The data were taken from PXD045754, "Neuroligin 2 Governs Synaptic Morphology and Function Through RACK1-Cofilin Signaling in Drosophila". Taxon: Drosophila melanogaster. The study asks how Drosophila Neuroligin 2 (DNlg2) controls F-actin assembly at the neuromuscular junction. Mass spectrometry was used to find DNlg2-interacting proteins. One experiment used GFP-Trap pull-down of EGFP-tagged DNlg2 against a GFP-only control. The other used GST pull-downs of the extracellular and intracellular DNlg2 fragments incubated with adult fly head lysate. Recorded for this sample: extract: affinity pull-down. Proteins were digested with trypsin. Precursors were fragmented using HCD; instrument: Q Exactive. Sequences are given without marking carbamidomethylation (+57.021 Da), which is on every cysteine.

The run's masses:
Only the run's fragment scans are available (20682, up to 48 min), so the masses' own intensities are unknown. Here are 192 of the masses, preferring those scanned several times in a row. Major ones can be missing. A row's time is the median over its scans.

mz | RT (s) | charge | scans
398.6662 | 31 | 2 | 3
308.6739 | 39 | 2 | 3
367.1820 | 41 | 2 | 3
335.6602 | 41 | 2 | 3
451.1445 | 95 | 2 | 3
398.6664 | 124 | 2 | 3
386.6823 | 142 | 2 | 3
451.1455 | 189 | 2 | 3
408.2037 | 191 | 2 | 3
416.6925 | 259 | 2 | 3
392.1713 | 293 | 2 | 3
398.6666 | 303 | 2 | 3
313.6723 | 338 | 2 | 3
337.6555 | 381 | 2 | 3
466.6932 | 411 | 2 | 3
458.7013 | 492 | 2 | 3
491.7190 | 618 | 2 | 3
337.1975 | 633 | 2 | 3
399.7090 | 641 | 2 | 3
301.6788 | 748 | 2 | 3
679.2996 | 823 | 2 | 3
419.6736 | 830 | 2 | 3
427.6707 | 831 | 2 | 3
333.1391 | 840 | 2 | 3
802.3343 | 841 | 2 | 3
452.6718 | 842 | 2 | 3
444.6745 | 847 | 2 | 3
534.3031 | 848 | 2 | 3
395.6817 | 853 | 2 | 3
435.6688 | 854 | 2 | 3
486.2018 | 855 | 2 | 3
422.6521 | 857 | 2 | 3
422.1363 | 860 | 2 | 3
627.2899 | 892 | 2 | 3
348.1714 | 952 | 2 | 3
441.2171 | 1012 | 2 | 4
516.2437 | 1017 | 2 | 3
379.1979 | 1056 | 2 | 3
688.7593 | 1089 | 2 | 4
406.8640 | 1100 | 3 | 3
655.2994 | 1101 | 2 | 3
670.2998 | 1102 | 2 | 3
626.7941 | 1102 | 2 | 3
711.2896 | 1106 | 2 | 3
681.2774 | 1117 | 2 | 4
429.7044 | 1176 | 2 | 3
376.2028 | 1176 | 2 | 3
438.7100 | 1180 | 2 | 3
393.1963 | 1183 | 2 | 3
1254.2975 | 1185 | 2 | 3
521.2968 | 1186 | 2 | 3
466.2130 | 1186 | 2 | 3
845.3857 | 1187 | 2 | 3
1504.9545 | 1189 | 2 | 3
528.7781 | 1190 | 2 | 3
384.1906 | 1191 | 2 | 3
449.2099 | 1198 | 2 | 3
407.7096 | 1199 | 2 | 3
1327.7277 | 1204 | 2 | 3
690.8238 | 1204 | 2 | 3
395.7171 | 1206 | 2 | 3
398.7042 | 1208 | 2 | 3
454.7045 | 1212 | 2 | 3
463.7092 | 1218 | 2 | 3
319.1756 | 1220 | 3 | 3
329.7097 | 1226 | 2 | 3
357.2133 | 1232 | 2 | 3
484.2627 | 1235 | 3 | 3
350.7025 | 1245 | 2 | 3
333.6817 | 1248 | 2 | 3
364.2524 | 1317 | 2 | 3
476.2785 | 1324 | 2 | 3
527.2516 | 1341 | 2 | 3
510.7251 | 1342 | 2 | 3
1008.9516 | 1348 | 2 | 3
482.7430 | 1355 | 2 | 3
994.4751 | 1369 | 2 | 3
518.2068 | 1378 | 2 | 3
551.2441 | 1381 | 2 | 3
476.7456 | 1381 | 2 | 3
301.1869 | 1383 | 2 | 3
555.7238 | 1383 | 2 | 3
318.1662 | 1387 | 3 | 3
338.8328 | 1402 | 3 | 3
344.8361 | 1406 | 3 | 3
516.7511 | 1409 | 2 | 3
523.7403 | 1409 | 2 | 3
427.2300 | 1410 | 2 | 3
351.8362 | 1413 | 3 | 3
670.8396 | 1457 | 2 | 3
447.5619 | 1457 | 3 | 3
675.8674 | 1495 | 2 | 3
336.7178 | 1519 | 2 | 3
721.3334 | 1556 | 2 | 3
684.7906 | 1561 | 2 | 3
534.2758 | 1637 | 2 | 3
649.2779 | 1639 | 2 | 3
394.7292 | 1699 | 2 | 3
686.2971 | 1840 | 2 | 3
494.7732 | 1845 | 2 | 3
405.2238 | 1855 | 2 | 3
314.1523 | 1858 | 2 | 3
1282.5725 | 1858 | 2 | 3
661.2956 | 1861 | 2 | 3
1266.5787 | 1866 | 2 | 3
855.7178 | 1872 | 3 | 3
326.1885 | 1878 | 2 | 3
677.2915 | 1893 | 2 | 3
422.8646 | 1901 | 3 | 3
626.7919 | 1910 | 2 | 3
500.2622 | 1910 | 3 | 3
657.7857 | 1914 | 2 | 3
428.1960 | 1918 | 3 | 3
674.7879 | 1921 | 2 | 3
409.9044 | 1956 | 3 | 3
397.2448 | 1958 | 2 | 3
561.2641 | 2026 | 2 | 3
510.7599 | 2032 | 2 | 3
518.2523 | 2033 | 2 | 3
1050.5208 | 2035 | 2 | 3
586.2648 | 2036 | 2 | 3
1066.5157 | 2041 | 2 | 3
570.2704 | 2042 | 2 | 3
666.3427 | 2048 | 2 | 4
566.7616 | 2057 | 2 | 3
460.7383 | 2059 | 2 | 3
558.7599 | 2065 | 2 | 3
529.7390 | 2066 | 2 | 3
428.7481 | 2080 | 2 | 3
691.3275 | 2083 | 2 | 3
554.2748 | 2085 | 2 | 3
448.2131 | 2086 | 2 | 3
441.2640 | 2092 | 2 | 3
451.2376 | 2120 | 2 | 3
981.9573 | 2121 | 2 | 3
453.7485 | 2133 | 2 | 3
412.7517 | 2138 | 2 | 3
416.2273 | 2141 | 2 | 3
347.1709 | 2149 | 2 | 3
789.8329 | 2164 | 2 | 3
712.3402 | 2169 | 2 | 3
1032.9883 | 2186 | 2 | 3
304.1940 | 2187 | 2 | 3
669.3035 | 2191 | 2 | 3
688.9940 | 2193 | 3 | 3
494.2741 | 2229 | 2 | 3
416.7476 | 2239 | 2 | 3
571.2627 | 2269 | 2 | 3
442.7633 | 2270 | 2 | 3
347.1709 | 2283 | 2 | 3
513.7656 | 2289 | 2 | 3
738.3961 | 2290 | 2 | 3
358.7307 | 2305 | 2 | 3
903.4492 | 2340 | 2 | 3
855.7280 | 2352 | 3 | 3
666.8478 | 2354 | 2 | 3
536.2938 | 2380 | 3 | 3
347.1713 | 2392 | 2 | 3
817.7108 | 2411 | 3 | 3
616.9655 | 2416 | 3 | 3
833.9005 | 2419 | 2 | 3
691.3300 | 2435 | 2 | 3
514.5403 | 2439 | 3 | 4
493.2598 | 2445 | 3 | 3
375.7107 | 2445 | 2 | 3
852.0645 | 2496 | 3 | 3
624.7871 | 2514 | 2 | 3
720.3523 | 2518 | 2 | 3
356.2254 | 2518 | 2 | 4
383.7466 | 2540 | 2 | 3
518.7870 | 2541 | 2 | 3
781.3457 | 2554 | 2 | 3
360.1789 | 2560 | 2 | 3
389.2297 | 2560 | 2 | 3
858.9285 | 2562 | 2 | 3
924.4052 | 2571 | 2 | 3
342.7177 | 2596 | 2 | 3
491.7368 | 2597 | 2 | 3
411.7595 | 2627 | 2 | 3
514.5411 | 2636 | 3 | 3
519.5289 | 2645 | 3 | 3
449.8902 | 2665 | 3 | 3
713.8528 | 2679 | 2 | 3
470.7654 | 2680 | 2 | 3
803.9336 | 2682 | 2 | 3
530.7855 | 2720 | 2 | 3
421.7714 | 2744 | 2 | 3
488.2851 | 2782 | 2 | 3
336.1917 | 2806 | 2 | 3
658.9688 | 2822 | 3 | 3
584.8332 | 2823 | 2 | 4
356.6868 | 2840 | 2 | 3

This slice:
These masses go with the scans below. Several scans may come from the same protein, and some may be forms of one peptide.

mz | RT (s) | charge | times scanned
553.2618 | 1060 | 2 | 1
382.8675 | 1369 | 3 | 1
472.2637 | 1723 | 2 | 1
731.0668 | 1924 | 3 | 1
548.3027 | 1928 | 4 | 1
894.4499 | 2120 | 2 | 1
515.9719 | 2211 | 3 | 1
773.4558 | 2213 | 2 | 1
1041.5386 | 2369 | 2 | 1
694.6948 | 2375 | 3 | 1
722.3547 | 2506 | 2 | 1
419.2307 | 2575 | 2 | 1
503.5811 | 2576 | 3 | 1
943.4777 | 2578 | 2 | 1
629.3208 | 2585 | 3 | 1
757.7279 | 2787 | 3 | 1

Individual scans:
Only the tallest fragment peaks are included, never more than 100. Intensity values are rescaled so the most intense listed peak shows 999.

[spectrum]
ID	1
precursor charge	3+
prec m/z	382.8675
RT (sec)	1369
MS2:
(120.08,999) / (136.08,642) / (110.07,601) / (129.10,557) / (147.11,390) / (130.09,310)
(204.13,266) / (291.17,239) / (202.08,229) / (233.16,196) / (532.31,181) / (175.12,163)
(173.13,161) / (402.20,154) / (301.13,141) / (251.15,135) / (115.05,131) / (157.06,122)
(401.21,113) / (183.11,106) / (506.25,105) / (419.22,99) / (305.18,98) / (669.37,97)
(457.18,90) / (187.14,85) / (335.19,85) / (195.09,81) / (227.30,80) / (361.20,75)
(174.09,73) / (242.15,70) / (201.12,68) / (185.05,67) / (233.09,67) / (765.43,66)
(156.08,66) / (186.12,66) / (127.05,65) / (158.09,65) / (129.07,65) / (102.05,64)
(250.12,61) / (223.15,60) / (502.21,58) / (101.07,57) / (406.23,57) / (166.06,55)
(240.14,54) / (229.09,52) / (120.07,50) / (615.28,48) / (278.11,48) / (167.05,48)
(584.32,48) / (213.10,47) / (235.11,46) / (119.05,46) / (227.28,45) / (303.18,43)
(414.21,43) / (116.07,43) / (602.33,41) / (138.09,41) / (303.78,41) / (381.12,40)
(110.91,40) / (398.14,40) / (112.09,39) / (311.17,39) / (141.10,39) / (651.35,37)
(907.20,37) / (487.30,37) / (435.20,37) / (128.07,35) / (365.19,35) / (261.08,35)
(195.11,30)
First choice: LSNYHLQSGK
Confidence: high
From: Bent, isoform F (bt, D1YSG0)
Annotated peaks: 101.07 is imm. Q | 110.07 is imm. H | 129.10 is y_1-H2O+ | 130.09 is y_1-NH3+ | 136.08 is imm. Y | 147.11 is y_1+ | 173.13 is a_2+ | 183.11 is b_2-H2O+ | 186.12 is y_2-H2O+ | 201.12 is b_2+ | 204.13 is y_2+ | 291.17 is y_3+ | 335.19 is y_6++ | 401.21 is y_4-H2O+ | 402.20 is y_4-NH3+ | 414.21 is internal-YHL | 419.22 is y_4+ | 502.21 is internal-SNYH | 532.31 is y_5+ | 615.28 is b_5+ | 651.35 is y_6-H2O+ | 669.37 is y_6+

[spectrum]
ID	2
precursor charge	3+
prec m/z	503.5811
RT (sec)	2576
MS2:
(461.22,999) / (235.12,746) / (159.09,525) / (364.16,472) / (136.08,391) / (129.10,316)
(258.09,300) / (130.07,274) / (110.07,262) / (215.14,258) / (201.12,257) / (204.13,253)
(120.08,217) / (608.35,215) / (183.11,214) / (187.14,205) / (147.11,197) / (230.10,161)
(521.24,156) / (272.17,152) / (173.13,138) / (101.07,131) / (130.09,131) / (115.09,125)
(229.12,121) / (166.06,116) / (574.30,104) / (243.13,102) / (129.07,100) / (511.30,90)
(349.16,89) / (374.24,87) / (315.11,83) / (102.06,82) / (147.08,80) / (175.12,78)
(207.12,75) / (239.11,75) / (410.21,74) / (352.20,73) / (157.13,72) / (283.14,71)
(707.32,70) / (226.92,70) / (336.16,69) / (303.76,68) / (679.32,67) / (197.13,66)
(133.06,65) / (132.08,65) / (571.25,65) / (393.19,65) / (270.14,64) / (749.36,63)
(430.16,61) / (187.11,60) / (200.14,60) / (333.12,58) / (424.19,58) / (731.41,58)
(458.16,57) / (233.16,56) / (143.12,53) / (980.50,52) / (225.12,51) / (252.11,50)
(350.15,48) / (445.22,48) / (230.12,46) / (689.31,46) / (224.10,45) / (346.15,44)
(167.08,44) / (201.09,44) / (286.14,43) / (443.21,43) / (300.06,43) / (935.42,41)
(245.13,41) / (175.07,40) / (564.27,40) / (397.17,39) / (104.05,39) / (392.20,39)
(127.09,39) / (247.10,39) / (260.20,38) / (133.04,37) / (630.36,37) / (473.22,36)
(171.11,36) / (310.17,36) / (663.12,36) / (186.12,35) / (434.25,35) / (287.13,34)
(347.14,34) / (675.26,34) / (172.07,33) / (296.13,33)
First choice: LDPHTGQWLPCGK
Confidence: high
From: Bent, isoform F (bt, D1YSG0)
Annotated peaks: 101.07 is imm. Q | 110.07 is imm. H | 129.10 is y_1-H2O+ | 130.09 is y_1-NH3+ | 133.04 is imm. C(cam) | 147.11 is y_1+ | 159.09 is imm. W | 186.12 is y_2-H2O+ | 187.11 is y_2-NH3+ | 201.12 is a_2+ | 204.13 is y_2+ | 229.12 is b_2+ | 287.13 is internal-TGQ | 296.13 is internal-HTG | 315.11 is internal-PCG | 336.16 is internal-PHT | 346.15 is y_3-H2O+ | 347.14 is y_3-NH3+ | 364.16 is y_3+ | 393.19 is internal-PHTG | 424.19 is internal-HTGQ | 443.21 is y_4-H2O+ | 445.22 is b_4-H2O+ | 461.22 is y_4+ | 521.24 is internal-PHTGQ | 574.30 is y_5+ | 707.32 is internal-PHTGQW | 749.36 is b_7+

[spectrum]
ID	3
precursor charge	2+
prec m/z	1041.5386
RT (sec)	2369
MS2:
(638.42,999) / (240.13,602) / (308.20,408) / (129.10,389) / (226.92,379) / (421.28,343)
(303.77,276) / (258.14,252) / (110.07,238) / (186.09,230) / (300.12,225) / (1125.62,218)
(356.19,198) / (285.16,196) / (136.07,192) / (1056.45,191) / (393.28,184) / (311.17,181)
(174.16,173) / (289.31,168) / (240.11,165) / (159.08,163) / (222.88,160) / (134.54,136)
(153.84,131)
First choice: VSAVNAAGTGEPSDSTPPIIAK
Confidence: low
From: Bent, isoform F (bt, D1YSG0), if the peptide is right
Annotated peaks: 129.10 is y_1-H2O+ | 240.13 is b_3-H2O+ | 258.14 is b_3+ | 285.16 is internal-AVN | 300.12 is internal-PSD | 308.20 is internal-PPI | 356.19 is internal-AVNA | 421.28 is internal-PPII | 638.42 is y_6+ | 1125.62 is y_11+

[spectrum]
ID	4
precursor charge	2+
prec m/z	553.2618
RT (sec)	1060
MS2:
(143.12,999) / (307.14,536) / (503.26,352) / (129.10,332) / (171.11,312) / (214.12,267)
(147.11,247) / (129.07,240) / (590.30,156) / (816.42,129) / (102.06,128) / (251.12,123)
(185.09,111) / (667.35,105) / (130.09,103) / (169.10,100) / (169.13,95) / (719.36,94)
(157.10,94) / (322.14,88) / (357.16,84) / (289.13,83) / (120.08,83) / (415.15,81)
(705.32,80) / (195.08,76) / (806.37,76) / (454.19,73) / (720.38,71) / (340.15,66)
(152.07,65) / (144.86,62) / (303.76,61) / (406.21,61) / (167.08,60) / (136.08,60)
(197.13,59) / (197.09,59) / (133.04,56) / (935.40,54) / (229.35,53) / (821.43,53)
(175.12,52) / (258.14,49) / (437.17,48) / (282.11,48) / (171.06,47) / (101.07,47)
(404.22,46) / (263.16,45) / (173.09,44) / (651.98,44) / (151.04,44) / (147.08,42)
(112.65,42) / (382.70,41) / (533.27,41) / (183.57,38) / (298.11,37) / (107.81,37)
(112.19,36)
First choice: AVETDSPVCK
Confidence: high
From: Bent, isoform F (bt, D1YSG0)
Annotated peaks: 102.06 is imm. E | 129.10 is y_1-H2O+ | 130.09 is y_1-NH3+ | 133.04 is imm. C(cam) | 143.12 is a_2+ | 147.11 is y_1+ | 157.10 is internal-SP-CO | 167.08 is internal-SP-H2O | 169.13 is internal-PV-CO | 171.11 is b_2+ | 185.09 is internal-SP | 197.13 is internal-PV | 289.13 is y_2-H2O+ | 307.14 is y_2+ | 357.16 is internal-PVC | 406.21 is y_3+ | 503.26 is y_4+ | 590.30 is y_5+ | 705.32 is y_6+ | 806.37 is y_7+

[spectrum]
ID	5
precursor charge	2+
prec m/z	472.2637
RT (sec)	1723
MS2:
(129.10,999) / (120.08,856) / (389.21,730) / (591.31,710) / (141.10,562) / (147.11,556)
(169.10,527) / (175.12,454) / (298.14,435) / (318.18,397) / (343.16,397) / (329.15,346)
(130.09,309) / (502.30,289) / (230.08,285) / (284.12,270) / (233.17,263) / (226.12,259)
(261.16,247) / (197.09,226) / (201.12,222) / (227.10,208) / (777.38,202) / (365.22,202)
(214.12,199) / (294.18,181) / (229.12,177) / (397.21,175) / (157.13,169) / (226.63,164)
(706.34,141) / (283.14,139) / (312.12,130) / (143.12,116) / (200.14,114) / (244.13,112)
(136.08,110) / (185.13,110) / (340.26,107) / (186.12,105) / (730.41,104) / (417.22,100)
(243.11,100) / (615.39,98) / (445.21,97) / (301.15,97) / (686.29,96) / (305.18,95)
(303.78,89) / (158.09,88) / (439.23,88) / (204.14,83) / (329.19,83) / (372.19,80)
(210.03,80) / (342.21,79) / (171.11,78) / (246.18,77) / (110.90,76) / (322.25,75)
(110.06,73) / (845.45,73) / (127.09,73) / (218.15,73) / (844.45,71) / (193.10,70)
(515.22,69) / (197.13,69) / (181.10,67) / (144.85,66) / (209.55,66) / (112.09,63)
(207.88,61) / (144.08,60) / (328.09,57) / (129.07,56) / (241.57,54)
First choice: VNDLIAGNK
Confidence: high
From: Bent, isoform F (bt, D1YSG0)
Annotated peaks: 129.10 is y_1-H2O+ | 130.09 is y_1-NH3+ | 147.11 is y_1+ | 186.12 is a_2+ | 197.09 is b_2-NH3+ | 214.12 is b_2+ | 243.11 is internal-AGN | 244.13 is y_2-NH3+ | 261.16 is y_2+ | 301.15 is a_3+ | 312.12 is b_3-NH3+ | 318.18 is y_3+ | 329.15 is b_3+ | 343.16 is internal-NDL | 372.19 is y_4-NH3+ | 389.21 is y_4+ | 502.30 is y_5+ | 615.39 is y_6+ | 730.41 is y_7+ | 844.45 is y_8+ | 845.45 is y_8+ isotope

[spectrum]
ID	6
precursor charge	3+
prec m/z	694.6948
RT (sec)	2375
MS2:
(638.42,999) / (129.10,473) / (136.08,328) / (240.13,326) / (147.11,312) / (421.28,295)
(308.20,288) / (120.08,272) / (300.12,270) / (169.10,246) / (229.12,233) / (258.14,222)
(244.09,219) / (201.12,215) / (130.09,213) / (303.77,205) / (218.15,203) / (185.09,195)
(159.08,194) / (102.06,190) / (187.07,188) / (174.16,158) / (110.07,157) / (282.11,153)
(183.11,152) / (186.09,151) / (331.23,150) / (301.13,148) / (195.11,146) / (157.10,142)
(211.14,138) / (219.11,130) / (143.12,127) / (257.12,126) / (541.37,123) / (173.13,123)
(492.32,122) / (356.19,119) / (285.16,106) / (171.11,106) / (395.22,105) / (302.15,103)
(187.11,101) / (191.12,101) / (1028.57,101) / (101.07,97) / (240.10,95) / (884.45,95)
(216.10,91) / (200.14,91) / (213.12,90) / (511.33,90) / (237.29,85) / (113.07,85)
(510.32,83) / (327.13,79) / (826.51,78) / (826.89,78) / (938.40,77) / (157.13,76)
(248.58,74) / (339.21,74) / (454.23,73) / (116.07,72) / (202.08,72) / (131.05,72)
First choice: VSAVNAAGTGEPSDSTPPIIAK
Confidence: fairly high
From: Bent, isoform F (bt, D1YSG0)
Annotated peaks: 102.06 is imm. E | 129.10 is y_1-H2O+ | 130.09 is y_1-NH3+ | 147.11 is y_1+ | 169.10 is b_2-H2O+ | 187.11 is b_2+ | 200.14 is y_2-H2O+ | 201.12 is y_2-NH3+ | 216.10 is internal-GTG | 218.15 is y_2+ | 240.13 is b_3-H2O+ | 257.12 is internal-NAA | 258.14 is b_3+ | 282.11 is internal-PSD-H2O | 285.16 is internal-AVN | 300.12 is internal-PSD | 308.20 is internal-PPI | 331.23 is y_3+ | 339.21 is b_4-H2O+ | 356.19 is internal-AVNA | 421.28 is internal-PPII | 454.23 is b_5-NH3+ | 492.32 is internal-PPIIA | 541.37 is y_5+ | 638.42 is y_6+ | 826.51 is y_8+ | 1028.57 is y_10+

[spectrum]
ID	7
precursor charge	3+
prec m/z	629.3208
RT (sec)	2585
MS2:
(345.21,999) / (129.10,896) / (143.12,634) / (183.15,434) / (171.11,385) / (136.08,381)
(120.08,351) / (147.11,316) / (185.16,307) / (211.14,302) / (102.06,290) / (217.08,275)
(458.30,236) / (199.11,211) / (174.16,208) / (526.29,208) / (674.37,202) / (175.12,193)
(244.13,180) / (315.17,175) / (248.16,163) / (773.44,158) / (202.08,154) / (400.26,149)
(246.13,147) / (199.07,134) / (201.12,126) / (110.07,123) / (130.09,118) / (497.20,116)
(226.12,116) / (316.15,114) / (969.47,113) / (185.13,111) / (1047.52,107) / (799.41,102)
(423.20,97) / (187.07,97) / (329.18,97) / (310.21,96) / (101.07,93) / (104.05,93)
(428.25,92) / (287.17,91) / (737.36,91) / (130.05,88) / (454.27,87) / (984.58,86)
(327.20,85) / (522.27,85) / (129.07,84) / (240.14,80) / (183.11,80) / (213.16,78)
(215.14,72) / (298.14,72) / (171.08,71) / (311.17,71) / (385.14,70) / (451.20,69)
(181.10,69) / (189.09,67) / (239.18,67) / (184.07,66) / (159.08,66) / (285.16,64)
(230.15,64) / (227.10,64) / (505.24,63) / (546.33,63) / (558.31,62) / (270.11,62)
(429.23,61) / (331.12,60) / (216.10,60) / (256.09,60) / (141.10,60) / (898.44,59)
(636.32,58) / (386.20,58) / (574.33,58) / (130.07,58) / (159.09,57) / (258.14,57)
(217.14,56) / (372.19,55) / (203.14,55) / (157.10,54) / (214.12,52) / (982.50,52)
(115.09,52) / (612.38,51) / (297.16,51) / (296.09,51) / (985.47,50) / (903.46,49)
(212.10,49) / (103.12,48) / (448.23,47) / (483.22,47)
First choice: AVNSEGESEPLVTDIPTK
Confidence: high
From: Bent, isoform F (bt, D1YSG0)
Annotated peaks: 102.06 is imm. E | 129.10 is y_1-H2O+ | 130.09 is y_1-NH3+ | 143.12 is a_2+ | 147.11 is y_1+ | 171.11 is b_2+ | 230.15 is y_2-H2O+ | 248.16 is y_2+ | 285.16 is b_3+ | 298.14 is internal-VTD-H2O | 310.21 is internal-PLV | 316.15 is internal-VTD | 327.20 is y_3-H2O+ | 331.12 is internal-NSE | 345.21 is y_3+ | 372.19 is b_4+ | 429.23 is internal-LVTD | 458.30 is y_4+ | 483.22 is b_5-H2O+ | 526.29 is internal-PLVTD | 674.37 is y_6+ | 773.44 is y_7+

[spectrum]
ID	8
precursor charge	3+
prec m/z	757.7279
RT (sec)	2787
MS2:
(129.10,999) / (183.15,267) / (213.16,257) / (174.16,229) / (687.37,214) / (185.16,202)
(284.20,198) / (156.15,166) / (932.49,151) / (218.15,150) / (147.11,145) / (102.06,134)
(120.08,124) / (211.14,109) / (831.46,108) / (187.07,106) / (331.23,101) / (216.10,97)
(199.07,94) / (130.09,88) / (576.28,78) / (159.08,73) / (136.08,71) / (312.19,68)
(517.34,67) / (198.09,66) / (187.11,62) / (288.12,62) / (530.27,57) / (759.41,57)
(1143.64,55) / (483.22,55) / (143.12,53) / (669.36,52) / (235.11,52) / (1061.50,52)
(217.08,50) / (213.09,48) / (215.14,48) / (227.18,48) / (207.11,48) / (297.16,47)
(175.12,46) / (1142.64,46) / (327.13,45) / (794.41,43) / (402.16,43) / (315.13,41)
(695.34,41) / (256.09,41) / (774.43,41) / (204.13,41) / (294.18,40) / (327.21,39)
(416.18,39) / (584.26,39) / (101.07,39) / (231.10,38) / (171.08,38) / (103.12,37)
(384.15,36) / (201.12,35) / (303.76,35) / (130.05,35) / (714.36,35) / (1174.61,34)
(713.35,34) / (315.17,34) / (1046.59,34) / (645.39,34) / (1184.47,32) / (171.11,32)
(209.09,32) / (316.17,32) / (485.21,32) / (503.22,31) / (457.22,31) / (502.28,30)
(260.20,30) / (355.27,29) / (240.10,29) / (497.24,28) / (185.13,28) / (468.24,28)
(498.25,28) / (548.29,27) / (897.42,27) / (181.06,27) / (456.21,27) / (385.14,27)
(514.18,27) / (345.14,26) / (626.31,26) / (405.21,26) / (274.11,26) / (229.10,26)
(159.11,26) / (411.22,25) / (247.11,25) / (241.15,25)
First choice: VLAVNTEGESEPLTGEQSVIAK
Confidence: high
From: Bent, isoform F (bt, D1YSG0)
Annotated peaks: 101.07 is imm. Q | 102.06 is imm. E | 129.10 is y_1-H2O+ | 130.09 is y_1-NH3+ | 147.11 is y_1+ | 185.16 is a_2+ | 201.12 is y_2-NH3+ | 213.16 is b_2+ | 218.15 is y_2+ | 256.09 is internal-GES-H2O | 274.11 is internal-GES | 284.20 is b_3+ | 288.12 is internal-TEG | 294.18 is internal-PLT-H2O | 297.16 is internal-VNT-H2O | 312.19 is internal-PLT | 315.13 is internal-GEQ | 315.17 is internal-VNT | 327.13 is internal-NTE-H2O | 331.23 is y_3+ | 345.14 is internal-NTE | 402.16 is internal-NTEG | 416.18 is internal-TGEQ | 517.34 is y_5+ | 626.31 is internal-PLTGEQ | 645.39 is y_6+ | 774.43 is y_7+ | 831.46 is y_8+ | 1142.64 is y_11+ | 1143.64 is y_11+ isotope

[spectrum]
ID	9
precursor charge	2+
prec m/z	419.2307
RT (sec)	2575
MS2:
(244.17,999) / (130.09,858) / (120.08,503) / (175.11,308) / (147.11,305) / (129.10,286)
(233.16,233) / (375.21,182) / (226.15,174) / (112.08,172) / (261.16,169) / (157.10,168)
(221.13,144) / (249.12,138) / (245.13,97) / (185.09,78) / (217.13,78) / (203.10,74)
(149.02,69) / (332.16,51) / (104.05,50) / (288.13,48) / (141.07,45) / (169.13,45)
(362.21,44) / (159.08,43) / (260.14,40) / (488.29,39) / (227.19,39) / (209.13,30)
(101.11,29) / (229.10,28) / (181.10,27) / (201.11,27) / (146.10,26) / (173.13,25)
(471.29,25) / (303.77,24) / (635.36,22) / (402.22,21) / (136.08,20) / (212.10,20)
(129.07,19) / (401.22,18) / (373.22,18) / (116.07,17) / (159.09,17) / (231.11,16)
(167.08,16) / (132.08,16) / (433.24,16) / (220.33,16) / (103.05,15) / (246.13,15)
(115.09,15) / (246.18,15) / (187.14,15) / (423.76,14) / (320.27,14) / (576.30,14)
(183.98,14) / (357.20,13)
First choice: TTFIMPK
Confidence: high
From: Bent, isoform F (bt, D1YSG0)
Annotated peaks: 101.11 is imm. K | 104.05 is imm. M | 120.08 is imm. F | 129.10 is y_1-H2O+ | 130.09 is y_1-NH3+ | 147.11 is y_1+ | 175.11 is a_2+ | 185.09 is b_2-H2O+ | 201.11 is internal-MP-CO | 203.10 is b_2+ | 221.13 is internal-TF-CO | 226.15 is y_2-H2O+ | 229.10 is internal-MP | 231.11 is internal-TF-H2O | 233.16 is internal-FI-CO | 244.17 is y_2+ | 249.12 is internal-TF | 261.16 is internal-FI | 332.16 is b_3-H2O+ | 362.21 is internal-TFI | 375.21 is y_3+ | 488.29 is y_4+ | 635.36 is y_5+

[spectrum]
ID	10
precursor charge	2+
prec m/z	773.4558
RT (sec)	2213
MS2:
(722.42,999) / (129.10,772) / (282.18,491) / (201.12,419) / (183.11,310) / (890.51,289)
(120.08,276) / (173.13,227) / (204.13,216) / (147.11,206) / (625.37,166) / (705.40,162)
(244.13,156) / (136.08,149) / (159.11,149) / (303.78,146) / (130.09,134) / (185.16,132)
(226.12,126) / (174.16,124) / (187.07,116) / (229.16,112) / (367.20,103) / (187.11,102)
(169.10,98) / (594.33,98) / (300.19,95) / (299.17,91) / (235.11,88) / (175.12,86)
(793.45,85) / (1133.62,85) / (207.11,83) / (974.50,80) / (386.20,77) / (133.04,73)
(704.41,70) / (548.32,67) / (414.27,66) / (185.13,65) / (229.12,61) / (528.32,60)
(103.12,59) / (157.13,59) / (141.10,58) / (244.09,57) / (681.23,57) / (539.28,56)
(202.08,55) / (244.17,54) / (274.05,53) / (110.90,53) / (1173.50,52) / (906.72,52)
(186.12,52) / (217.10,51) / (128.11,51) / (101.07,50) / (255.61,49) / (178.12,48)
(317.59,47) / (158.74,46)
First choice: VTVIDKPAPPNGPLK
Confidence: high
From: Bent, isoform F (bt, D1YSG0)
Annotated peaks: 129.10 is y_1-H2O+ | 130.09 is y_1-NH3+ | 141.10 is internal-PA-CO | 147.11 is y_1+ | 169.10 is internal-PA | 173.13 is a_2+ | 183.11 is b_2-H2O+ | 201.12 is b_2+ | 229.12 is internal-ID | 244.13 is internal-DK | 282.18 is b_3-H2O+ | 300.19 is b_3+ | 414.27 is y_4+ | 528.32 is y_5+ | 625.37 is y_6+ | 705.40 is y_7-NH3+ | 722.42 is y_7+ | 793.45 is y_8+ | 890.51 is y_9+ | 1133.62 is y_11+

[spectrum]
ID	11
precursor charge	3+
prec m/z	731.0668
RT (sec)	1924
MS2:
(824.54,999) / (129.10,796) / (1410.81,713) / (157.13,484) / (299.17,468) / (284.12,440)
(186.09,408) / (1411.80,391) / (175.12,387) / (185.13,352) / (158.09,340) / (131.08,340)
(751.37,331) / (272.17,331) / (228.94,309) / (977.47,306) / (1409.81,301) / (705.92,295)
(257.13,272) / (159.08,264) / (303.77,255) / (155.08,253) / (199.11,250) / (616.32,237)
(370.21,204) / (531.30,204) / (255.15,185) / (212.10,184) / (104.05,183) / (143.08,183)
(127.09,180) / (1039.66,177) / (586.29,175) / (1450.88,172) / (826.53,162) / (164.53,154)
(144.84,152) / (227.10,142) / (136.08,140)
First choice: AINAAGPGEPSDASKPIITKPR at M+1
Confidence: fairly high
From: Bent, isoform F (bt, D1YSG0)
Annotated peaks: 157.13 is a_2+ | 158.09 is y_1-NH3+ | 175.12 is y_1+ | 185.13 is b_2+ | 212.10 is internal-GPG | 255.15 is y_2-NH3+ | 257.13 is internal-NAA | 272.17 is y_2+ | 284.12 is internal-PGE | 299.17 is b_3+ | 370.21 is b_4+ | 586.29 is internal-PSDASK | 824.54 is y_7+ | 1039.66 is y_9+ | 1409.81 is y_13+ | 1410.81 is y_13+ isotope

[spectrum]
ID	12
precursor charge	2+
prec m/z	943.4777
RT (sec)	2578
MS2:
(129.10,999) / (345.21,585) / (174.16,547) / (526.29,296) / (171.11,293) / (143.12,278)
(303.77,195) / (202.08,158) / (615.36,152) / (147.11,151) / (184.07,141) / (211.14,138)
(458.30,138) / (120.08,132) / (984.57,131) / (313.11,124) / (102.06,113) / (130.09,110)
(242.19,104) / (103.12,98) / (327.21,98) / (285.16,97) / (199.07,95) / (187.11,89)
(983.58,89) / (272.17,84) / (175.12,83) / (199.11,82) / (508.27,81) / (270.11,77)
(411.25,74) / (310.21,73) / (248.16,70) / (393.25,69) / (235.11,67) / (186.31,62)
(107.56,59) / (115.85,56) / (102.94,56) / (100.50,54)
The same neutral mass as scan 7, in a different charge state and at about the same time. Recurring here: scan 7's b_2+, b_3+, y_1+, y_2+, y_3+ and y_4+.
First choice: AVNSEGESEPLVTDIPTK
Confidence: fairly high
From: Bent, isoform F (bt, D1YSG0)
Annotated peaks: 102.06 is imm. E | 129.10 is y_1-H2O+ | 130.09 is y_1-NH3+ | 143.12 is a_2+ | 147.11 is y_1+ | 171.11 is b_2+ | 248.16 is y_2+ | 285.16 is b_3+ | 310.21 is internal-PLV | 345.21 is y_3+ | 458.30 is y_4+ | 526.29 is internal-PLVTD | 983.58 is y_9+

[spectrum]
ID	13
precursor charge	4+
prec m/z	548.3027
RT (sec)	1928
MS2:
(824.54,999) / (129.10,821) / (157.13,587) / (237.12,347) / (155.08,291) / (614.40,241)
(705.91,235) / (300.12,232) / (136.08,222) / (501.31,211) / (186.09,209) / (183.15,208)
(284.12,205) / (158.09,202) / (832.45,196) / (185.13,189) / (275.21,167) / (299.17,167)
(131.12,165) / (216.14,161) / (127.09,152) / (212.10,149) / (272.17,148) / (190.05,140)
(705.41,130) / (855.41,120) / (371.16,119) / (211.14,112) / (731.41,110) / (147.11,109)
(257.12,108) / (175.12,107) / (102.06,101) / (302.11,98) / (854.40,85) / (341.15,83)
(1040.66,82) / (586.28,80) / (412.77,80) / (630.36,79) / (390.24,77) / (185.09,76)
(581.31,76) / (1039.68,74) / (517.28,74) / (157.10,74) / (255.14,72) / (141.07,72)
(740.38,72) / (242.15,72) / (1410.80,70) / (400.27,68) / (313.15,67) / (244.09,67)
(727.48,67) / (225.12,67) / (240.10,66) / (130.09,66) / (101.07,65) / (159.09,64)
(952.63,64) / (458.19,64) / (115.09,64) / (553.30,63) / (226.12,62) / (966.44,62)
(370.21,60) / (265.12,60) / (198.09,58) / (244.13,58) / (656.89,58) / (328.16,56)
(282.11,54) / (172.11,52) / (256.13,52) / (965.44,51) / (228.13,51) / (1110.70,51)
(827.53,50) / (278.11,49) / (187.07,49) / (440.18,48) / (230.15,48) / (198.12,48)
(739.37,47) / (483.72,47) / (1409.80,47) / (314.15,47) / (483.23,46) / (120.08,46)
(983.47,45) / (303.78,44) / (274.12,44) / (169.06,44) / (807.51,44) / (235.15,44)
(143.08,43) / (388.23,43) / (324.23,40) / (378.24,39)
First choice: AINAAGPGEPSDASKPIITKPR
Confidence: high
From: Bent, isoform F (bt, D1YSG0)
Annotated peaks: 102.06 is imm. E | 157.13 is a_2+ | 158.09 is y_1-NH3+ | 175.12 is y_1+ | 185.13 is b_2+ | 212.10 is internal-GPG | 226.12 is internal-AGP | 255.14 is y_2-NH3+ | 257.12 is internal-NAA | 272.17 is y_2+ | 282.11 is internal-PSD-H2O | 284.12 is internal-PGE | 299.17 is b_3+ | 300.12 is internal-PSD | 314.15 is internal-NAAG | 324.23 is internal-PII | 341.15 is internal-GPGE | 370.21 is b_4+ | 371.16 is internal-GEPS | 400.27 is y_3+ | 412.77 is y_7++ | 458.19 is internal-PSDAS | 501.31 is y_4+ | 586.28 is internal-PSDASK | 614.40 is y_5+ | 656.89 is y_12++ | 705.41 is y_13++ | 727.48 is y_6+ | 807.51 is y_7-NH3+ | 824.54 is y_7+ | 952.63 is y_8+ | 1039.68 is y_9+ | 1110.70 is y_10+ | 1409.80 is y_13+ | 1410.80 is y_13+ isotope

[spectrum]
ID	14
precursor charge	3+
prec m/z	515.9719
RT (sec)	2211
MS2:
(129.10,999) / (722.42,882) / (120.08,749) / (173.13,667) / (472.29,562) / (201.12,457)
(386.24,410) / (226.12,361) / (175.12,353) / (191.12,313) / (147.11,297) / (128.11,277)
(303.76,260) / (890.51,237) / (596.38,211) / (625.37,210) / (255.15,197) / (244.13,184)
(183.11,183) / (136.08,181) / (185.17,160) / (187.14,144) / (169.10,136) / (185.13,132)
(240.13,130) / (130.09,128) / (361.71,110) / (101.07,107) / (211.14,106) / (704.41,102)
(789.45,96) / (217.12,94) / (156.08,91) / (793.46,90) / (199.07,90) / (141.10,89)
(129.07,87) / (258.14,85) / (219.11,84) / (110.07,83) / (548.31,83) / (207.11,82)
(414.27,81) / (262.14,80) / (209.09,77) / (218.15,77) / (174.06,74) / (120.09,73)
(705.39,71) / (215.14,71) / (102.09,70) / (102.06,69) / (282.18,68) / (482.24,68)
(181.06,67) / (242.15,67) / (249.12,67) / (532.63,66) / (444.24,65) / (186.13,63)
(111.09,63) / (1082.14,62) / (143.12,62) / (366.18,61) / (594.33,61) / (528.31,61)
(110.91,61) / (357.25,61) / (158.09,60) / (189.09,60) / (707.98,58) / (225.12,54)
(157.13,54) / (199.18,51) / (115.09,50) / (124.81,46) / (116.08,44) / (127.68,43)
The same neutral mass as scan 10, in a different charge state and at about the same time. The peaks in common include that scan's b_2+, y_1+, y_4+, y_6+, y_7+, y_8+ and y_9+.
First choice: VTVIDKPAPPNGPLK
Confidence: high
From: Bent, isoform F (bt, D1YSG0)
Annotated peaks: 129.10 is y_1-H2O+ | 130.09 is y_1-NH3+ | 147.11 is y_1+ | 173.13 is a_2+ | 183.11 is b_2-H2O+ | 201.12 is b_2+ | 282.18 is b_3-H2O+ | 357.25 is y_3+ | 361.71 is y_7++ | 366.18 is internal-PPNG | 414.27 is y_4+ | 625.37 is y_6+ | 705.39 is y_7-NH3+ | 722.42 is y_7+ | 793.46 is y_8+ | 890.51 is y_9+

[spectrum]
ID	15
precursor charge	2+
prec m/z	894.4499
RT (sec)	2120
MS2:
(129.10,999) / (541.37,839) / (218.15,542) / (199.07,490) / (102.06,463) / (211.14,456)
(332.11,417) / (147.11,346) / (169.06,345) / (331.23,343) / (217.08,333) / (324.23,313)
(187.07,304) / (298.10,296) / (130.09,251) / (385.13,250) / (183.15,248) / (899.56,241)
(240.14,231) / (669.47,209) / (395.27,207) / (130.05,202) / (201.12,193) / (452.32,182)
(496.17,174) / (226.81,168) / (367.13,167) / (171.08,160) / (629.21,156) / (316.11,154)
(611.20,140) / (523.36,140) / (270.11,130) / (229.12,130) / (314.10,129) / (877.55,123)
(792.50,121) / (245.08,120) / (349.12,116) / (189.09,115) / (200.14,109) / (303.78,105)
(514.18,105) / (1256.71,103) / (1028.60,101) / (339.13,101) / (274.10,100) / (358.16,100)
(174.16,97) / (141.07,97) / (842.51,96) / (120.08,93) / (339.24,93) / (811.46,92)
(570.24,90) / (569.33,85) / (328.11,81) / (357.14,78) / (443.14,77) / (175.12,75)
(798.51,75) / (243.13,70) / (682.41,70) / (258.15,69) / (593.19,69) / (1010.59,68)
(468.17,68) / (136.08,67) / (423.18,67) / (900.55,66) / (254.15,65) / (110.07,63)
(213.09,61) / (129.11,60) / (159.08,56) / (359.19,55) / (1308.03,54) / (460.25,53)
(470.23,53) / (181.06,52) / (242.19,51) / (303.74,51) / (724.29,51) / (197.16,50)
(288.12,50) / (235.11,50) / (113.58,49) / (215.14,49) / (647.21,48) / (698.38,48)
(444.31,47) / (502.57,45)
First choice: EGESEDLETEKPIIAK
Confidence: high
From: Bent, isoform F (bt, D1YSG0)
Annotated peaks: 102.06 is a_1+ | 129.10 is y_1-H2O+ | 130.09 is y_1-NH3+ | 147.11 is y_1+ | 159.08 is a_2+ | 169.06 is b_2-H2O+ | 187.07 is b_2+ | 200.14 is y_2-H2O+ | 201.12 is y_2-NH3+ | 218.15 is y_2+ | 274.10 is internal-GES | 288.12 is a_3+ | 298.10 is b_3-H2O+ | 314.10 is internal-SED-H2O | 316.11 is b_3+ | 324.23 is internal-PII | 331.23 is y_3+ | 332.11 is internal-SED | 339.24 is internal-KPI | 358.16 is internal-EDL | 359.19 is internal-TEK | 385.13 is b_4-H2O+ | 395.27 is internal-PIIA | 452.32 is internal-KPII | 514.18 is b_5-H2O+ | 541.37 is y_5+ | 629.21 is b_6-H2O+ | 647.21 is b_6+ | 669.47 is y_6+ | 798.51 is y_7+ | 899.56 is y_8+ | 1010.59 is y_9-H2O+ | 1028.60 is y_9+ | 1256.71 is y_11+

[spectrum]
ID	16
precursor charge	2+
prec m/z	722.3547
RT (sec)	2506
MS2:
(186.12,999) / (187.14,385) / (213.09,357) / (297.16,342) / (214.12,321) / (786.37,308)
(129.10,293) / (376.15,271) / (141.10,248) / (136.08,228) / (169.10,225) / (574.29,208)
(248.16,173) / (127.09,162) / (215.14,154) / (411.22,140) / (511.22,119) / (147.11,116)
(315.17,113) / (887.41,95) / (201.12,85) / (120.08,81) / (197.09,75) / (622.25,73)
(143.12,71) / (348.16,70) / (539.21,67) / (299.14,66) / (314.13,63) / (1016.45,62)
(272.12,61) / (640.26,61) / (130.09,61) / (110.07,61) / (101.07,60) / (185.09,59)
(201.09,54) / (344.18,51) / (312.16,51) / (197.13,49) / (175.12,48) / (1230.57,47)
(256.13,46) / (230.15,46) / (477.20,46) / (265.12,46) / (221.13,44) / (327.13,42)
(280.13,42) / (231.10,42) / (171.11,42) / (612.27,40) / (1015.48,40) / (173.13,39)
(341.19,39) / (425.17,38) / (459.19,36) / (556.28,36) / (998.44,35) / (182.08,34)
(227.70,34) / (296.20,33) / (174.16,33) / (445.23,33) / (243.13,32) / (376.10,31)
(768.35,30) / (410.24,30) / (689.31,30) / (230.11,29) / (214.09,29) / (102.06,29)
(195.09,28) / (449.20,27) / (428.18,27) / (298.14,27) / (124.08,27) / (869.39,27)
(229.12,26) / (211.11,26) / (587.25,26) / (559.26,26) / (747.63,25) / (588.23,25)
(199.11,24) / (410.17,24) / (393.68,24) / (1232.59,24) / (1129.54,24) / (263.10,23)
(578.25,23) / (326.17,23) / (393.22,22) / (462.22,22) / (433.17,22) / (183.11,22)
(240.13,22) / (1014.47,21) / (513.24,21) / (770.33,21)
First choice: NVTIETPDYYTK
Confidence: high
From: Bent, isoform F (bt, D1YSG0)
Annotated peaks: 102.06 is imm. E | 129.10 is y_1-H2O+ | 130.09 is y_1-NH3+ | 136.08 is imm. Y | 147.11 is y_1+ | 171.11 is internal-TP-CO | 173.13 is internal-VT-CO | 183.11 is internal-VT-H2O | 185.09 is internal-PD-CO | 186.12 is a_2+ | 187.14 is internal-TI-CO | 197.09 is b_2-NH3+ | 197.13 is internal-TI-H2O | 199.11 is internal-TP | 201.12 is internal-VT | 213.09 is internal-PD | 214.12 is b_2+ | 215.14 is internal-TI | 230.15 is y_2-H2O+ | 231.10 is internal-ET | 243.13 is internal-IE | 248.16 is y_2+ | 265.12 is internal-YT | 297.16 is b_3-H2O+ | 298.14 is b_3-NH3+ | 299.14 is internal-YY-CO | 314.13 is internal-TPD | 315.17 is b_3+ | 327.13 is internal-YY | 344.18 is internal-TIE | 376.15 is internal-PDY | 393.22 is y_3-H2O+ | 393.68 is y_6++ | 410.24 is b_4-H2O+ | 411.22 is y_3+ | 445.23 is internal-TIET | 477.20 is internal-TPDY | 539.21 is internal-PDYY | 556.28 is y_4-H2O+ | 574.29 is y_4+ | 640.26 is internal-PDYYT | 689.31 is y_5+ | 768.35 is y_6-H2O+ | 786.37 is y_6+ | 869.39 is y_7-H2O+ | 887.41 is y_7+ | 998.44 is y_8-H2O+ | 1015.48 is b_9-H2O+ | 1016.45 is y_8+ | 1129.54 is y_9+ | 1230.57 is y_10+

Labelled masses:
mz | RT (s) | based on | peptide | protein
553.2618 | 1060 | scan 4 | AVETDSPVCK | Bent, isoform F (D1YSG0)
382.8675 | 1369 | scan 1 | LSNYHLQSGK | Bent, isoform F (D1YSG0)
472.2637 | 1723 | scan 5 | VNDLIAGNK | Bent, isoform F (D1YSG0)
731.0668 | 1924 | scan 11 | AINAAGPGEPSDASKPIITKPR at M+1 | Bent, isoform F (D1YSG0)
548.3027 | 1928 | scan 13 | AINAAGPGEPSDASKPIITKPR | Bent, isoform F (D1YSG0)
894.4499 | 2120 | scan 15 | EGESEDLETEKPIIAK | Bent, isoform F (D1YSG0)
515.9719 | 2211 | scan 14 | VTVIDKPAPPNGPLK | Bent, isoform F (D1YSG0)
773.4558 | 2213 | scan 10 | VTVIDKPAPPNGPLK | Bent, isoform F (D1YSG0)
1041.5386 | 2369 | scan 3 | VSAVNAAGTGEPSDSTPPIIAK (uncertain) | Bent, isoform F (D1YSG0), if the peptide is right
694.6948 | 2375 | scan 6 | VSAVNAAGTGEPSDSTPPIIAK | Bent, isoform F (D1YSG0)
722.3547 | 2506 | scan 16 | NVTIETPDYYTK | Bent, isoform F (D1YSG0)
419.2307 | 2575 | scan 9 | TTFIMPK | Bent, isoform F (D1YSG0)
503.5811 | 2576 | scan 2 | LDPHTGQWLPCGK | Bent, isoform F (D1YSG0)
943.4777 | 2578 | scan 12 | AVNSEGESEPLVTDIPTK | Bent, isoform F (D1YSG0)
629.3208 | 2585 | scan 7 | AVNSEGESEPLVTDIPTK | Bent, isoform F (D1YSG0)
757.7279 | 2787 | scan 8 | VLAVNTEGESEPLTGEQSVIAK | Bent, isoform F (D1YSG0)

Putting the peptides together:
- Scans 1, 2, 4, 5, 6, 7, 8, 9, 10, 11, 12, 13, 14, 15 and 16: 12 peptides of Bent, isoform F (bt, D1YSG0). These scans cover residues 3447-3456, 3634-3646, 3673-3688, 3851-3857, 3964-3981, 4050-4058, 4258-4279, 4365-4386, 4721-4742, 4952-4973 and 5067-5081 of its 8933 residues. Scan 3 may belong here too.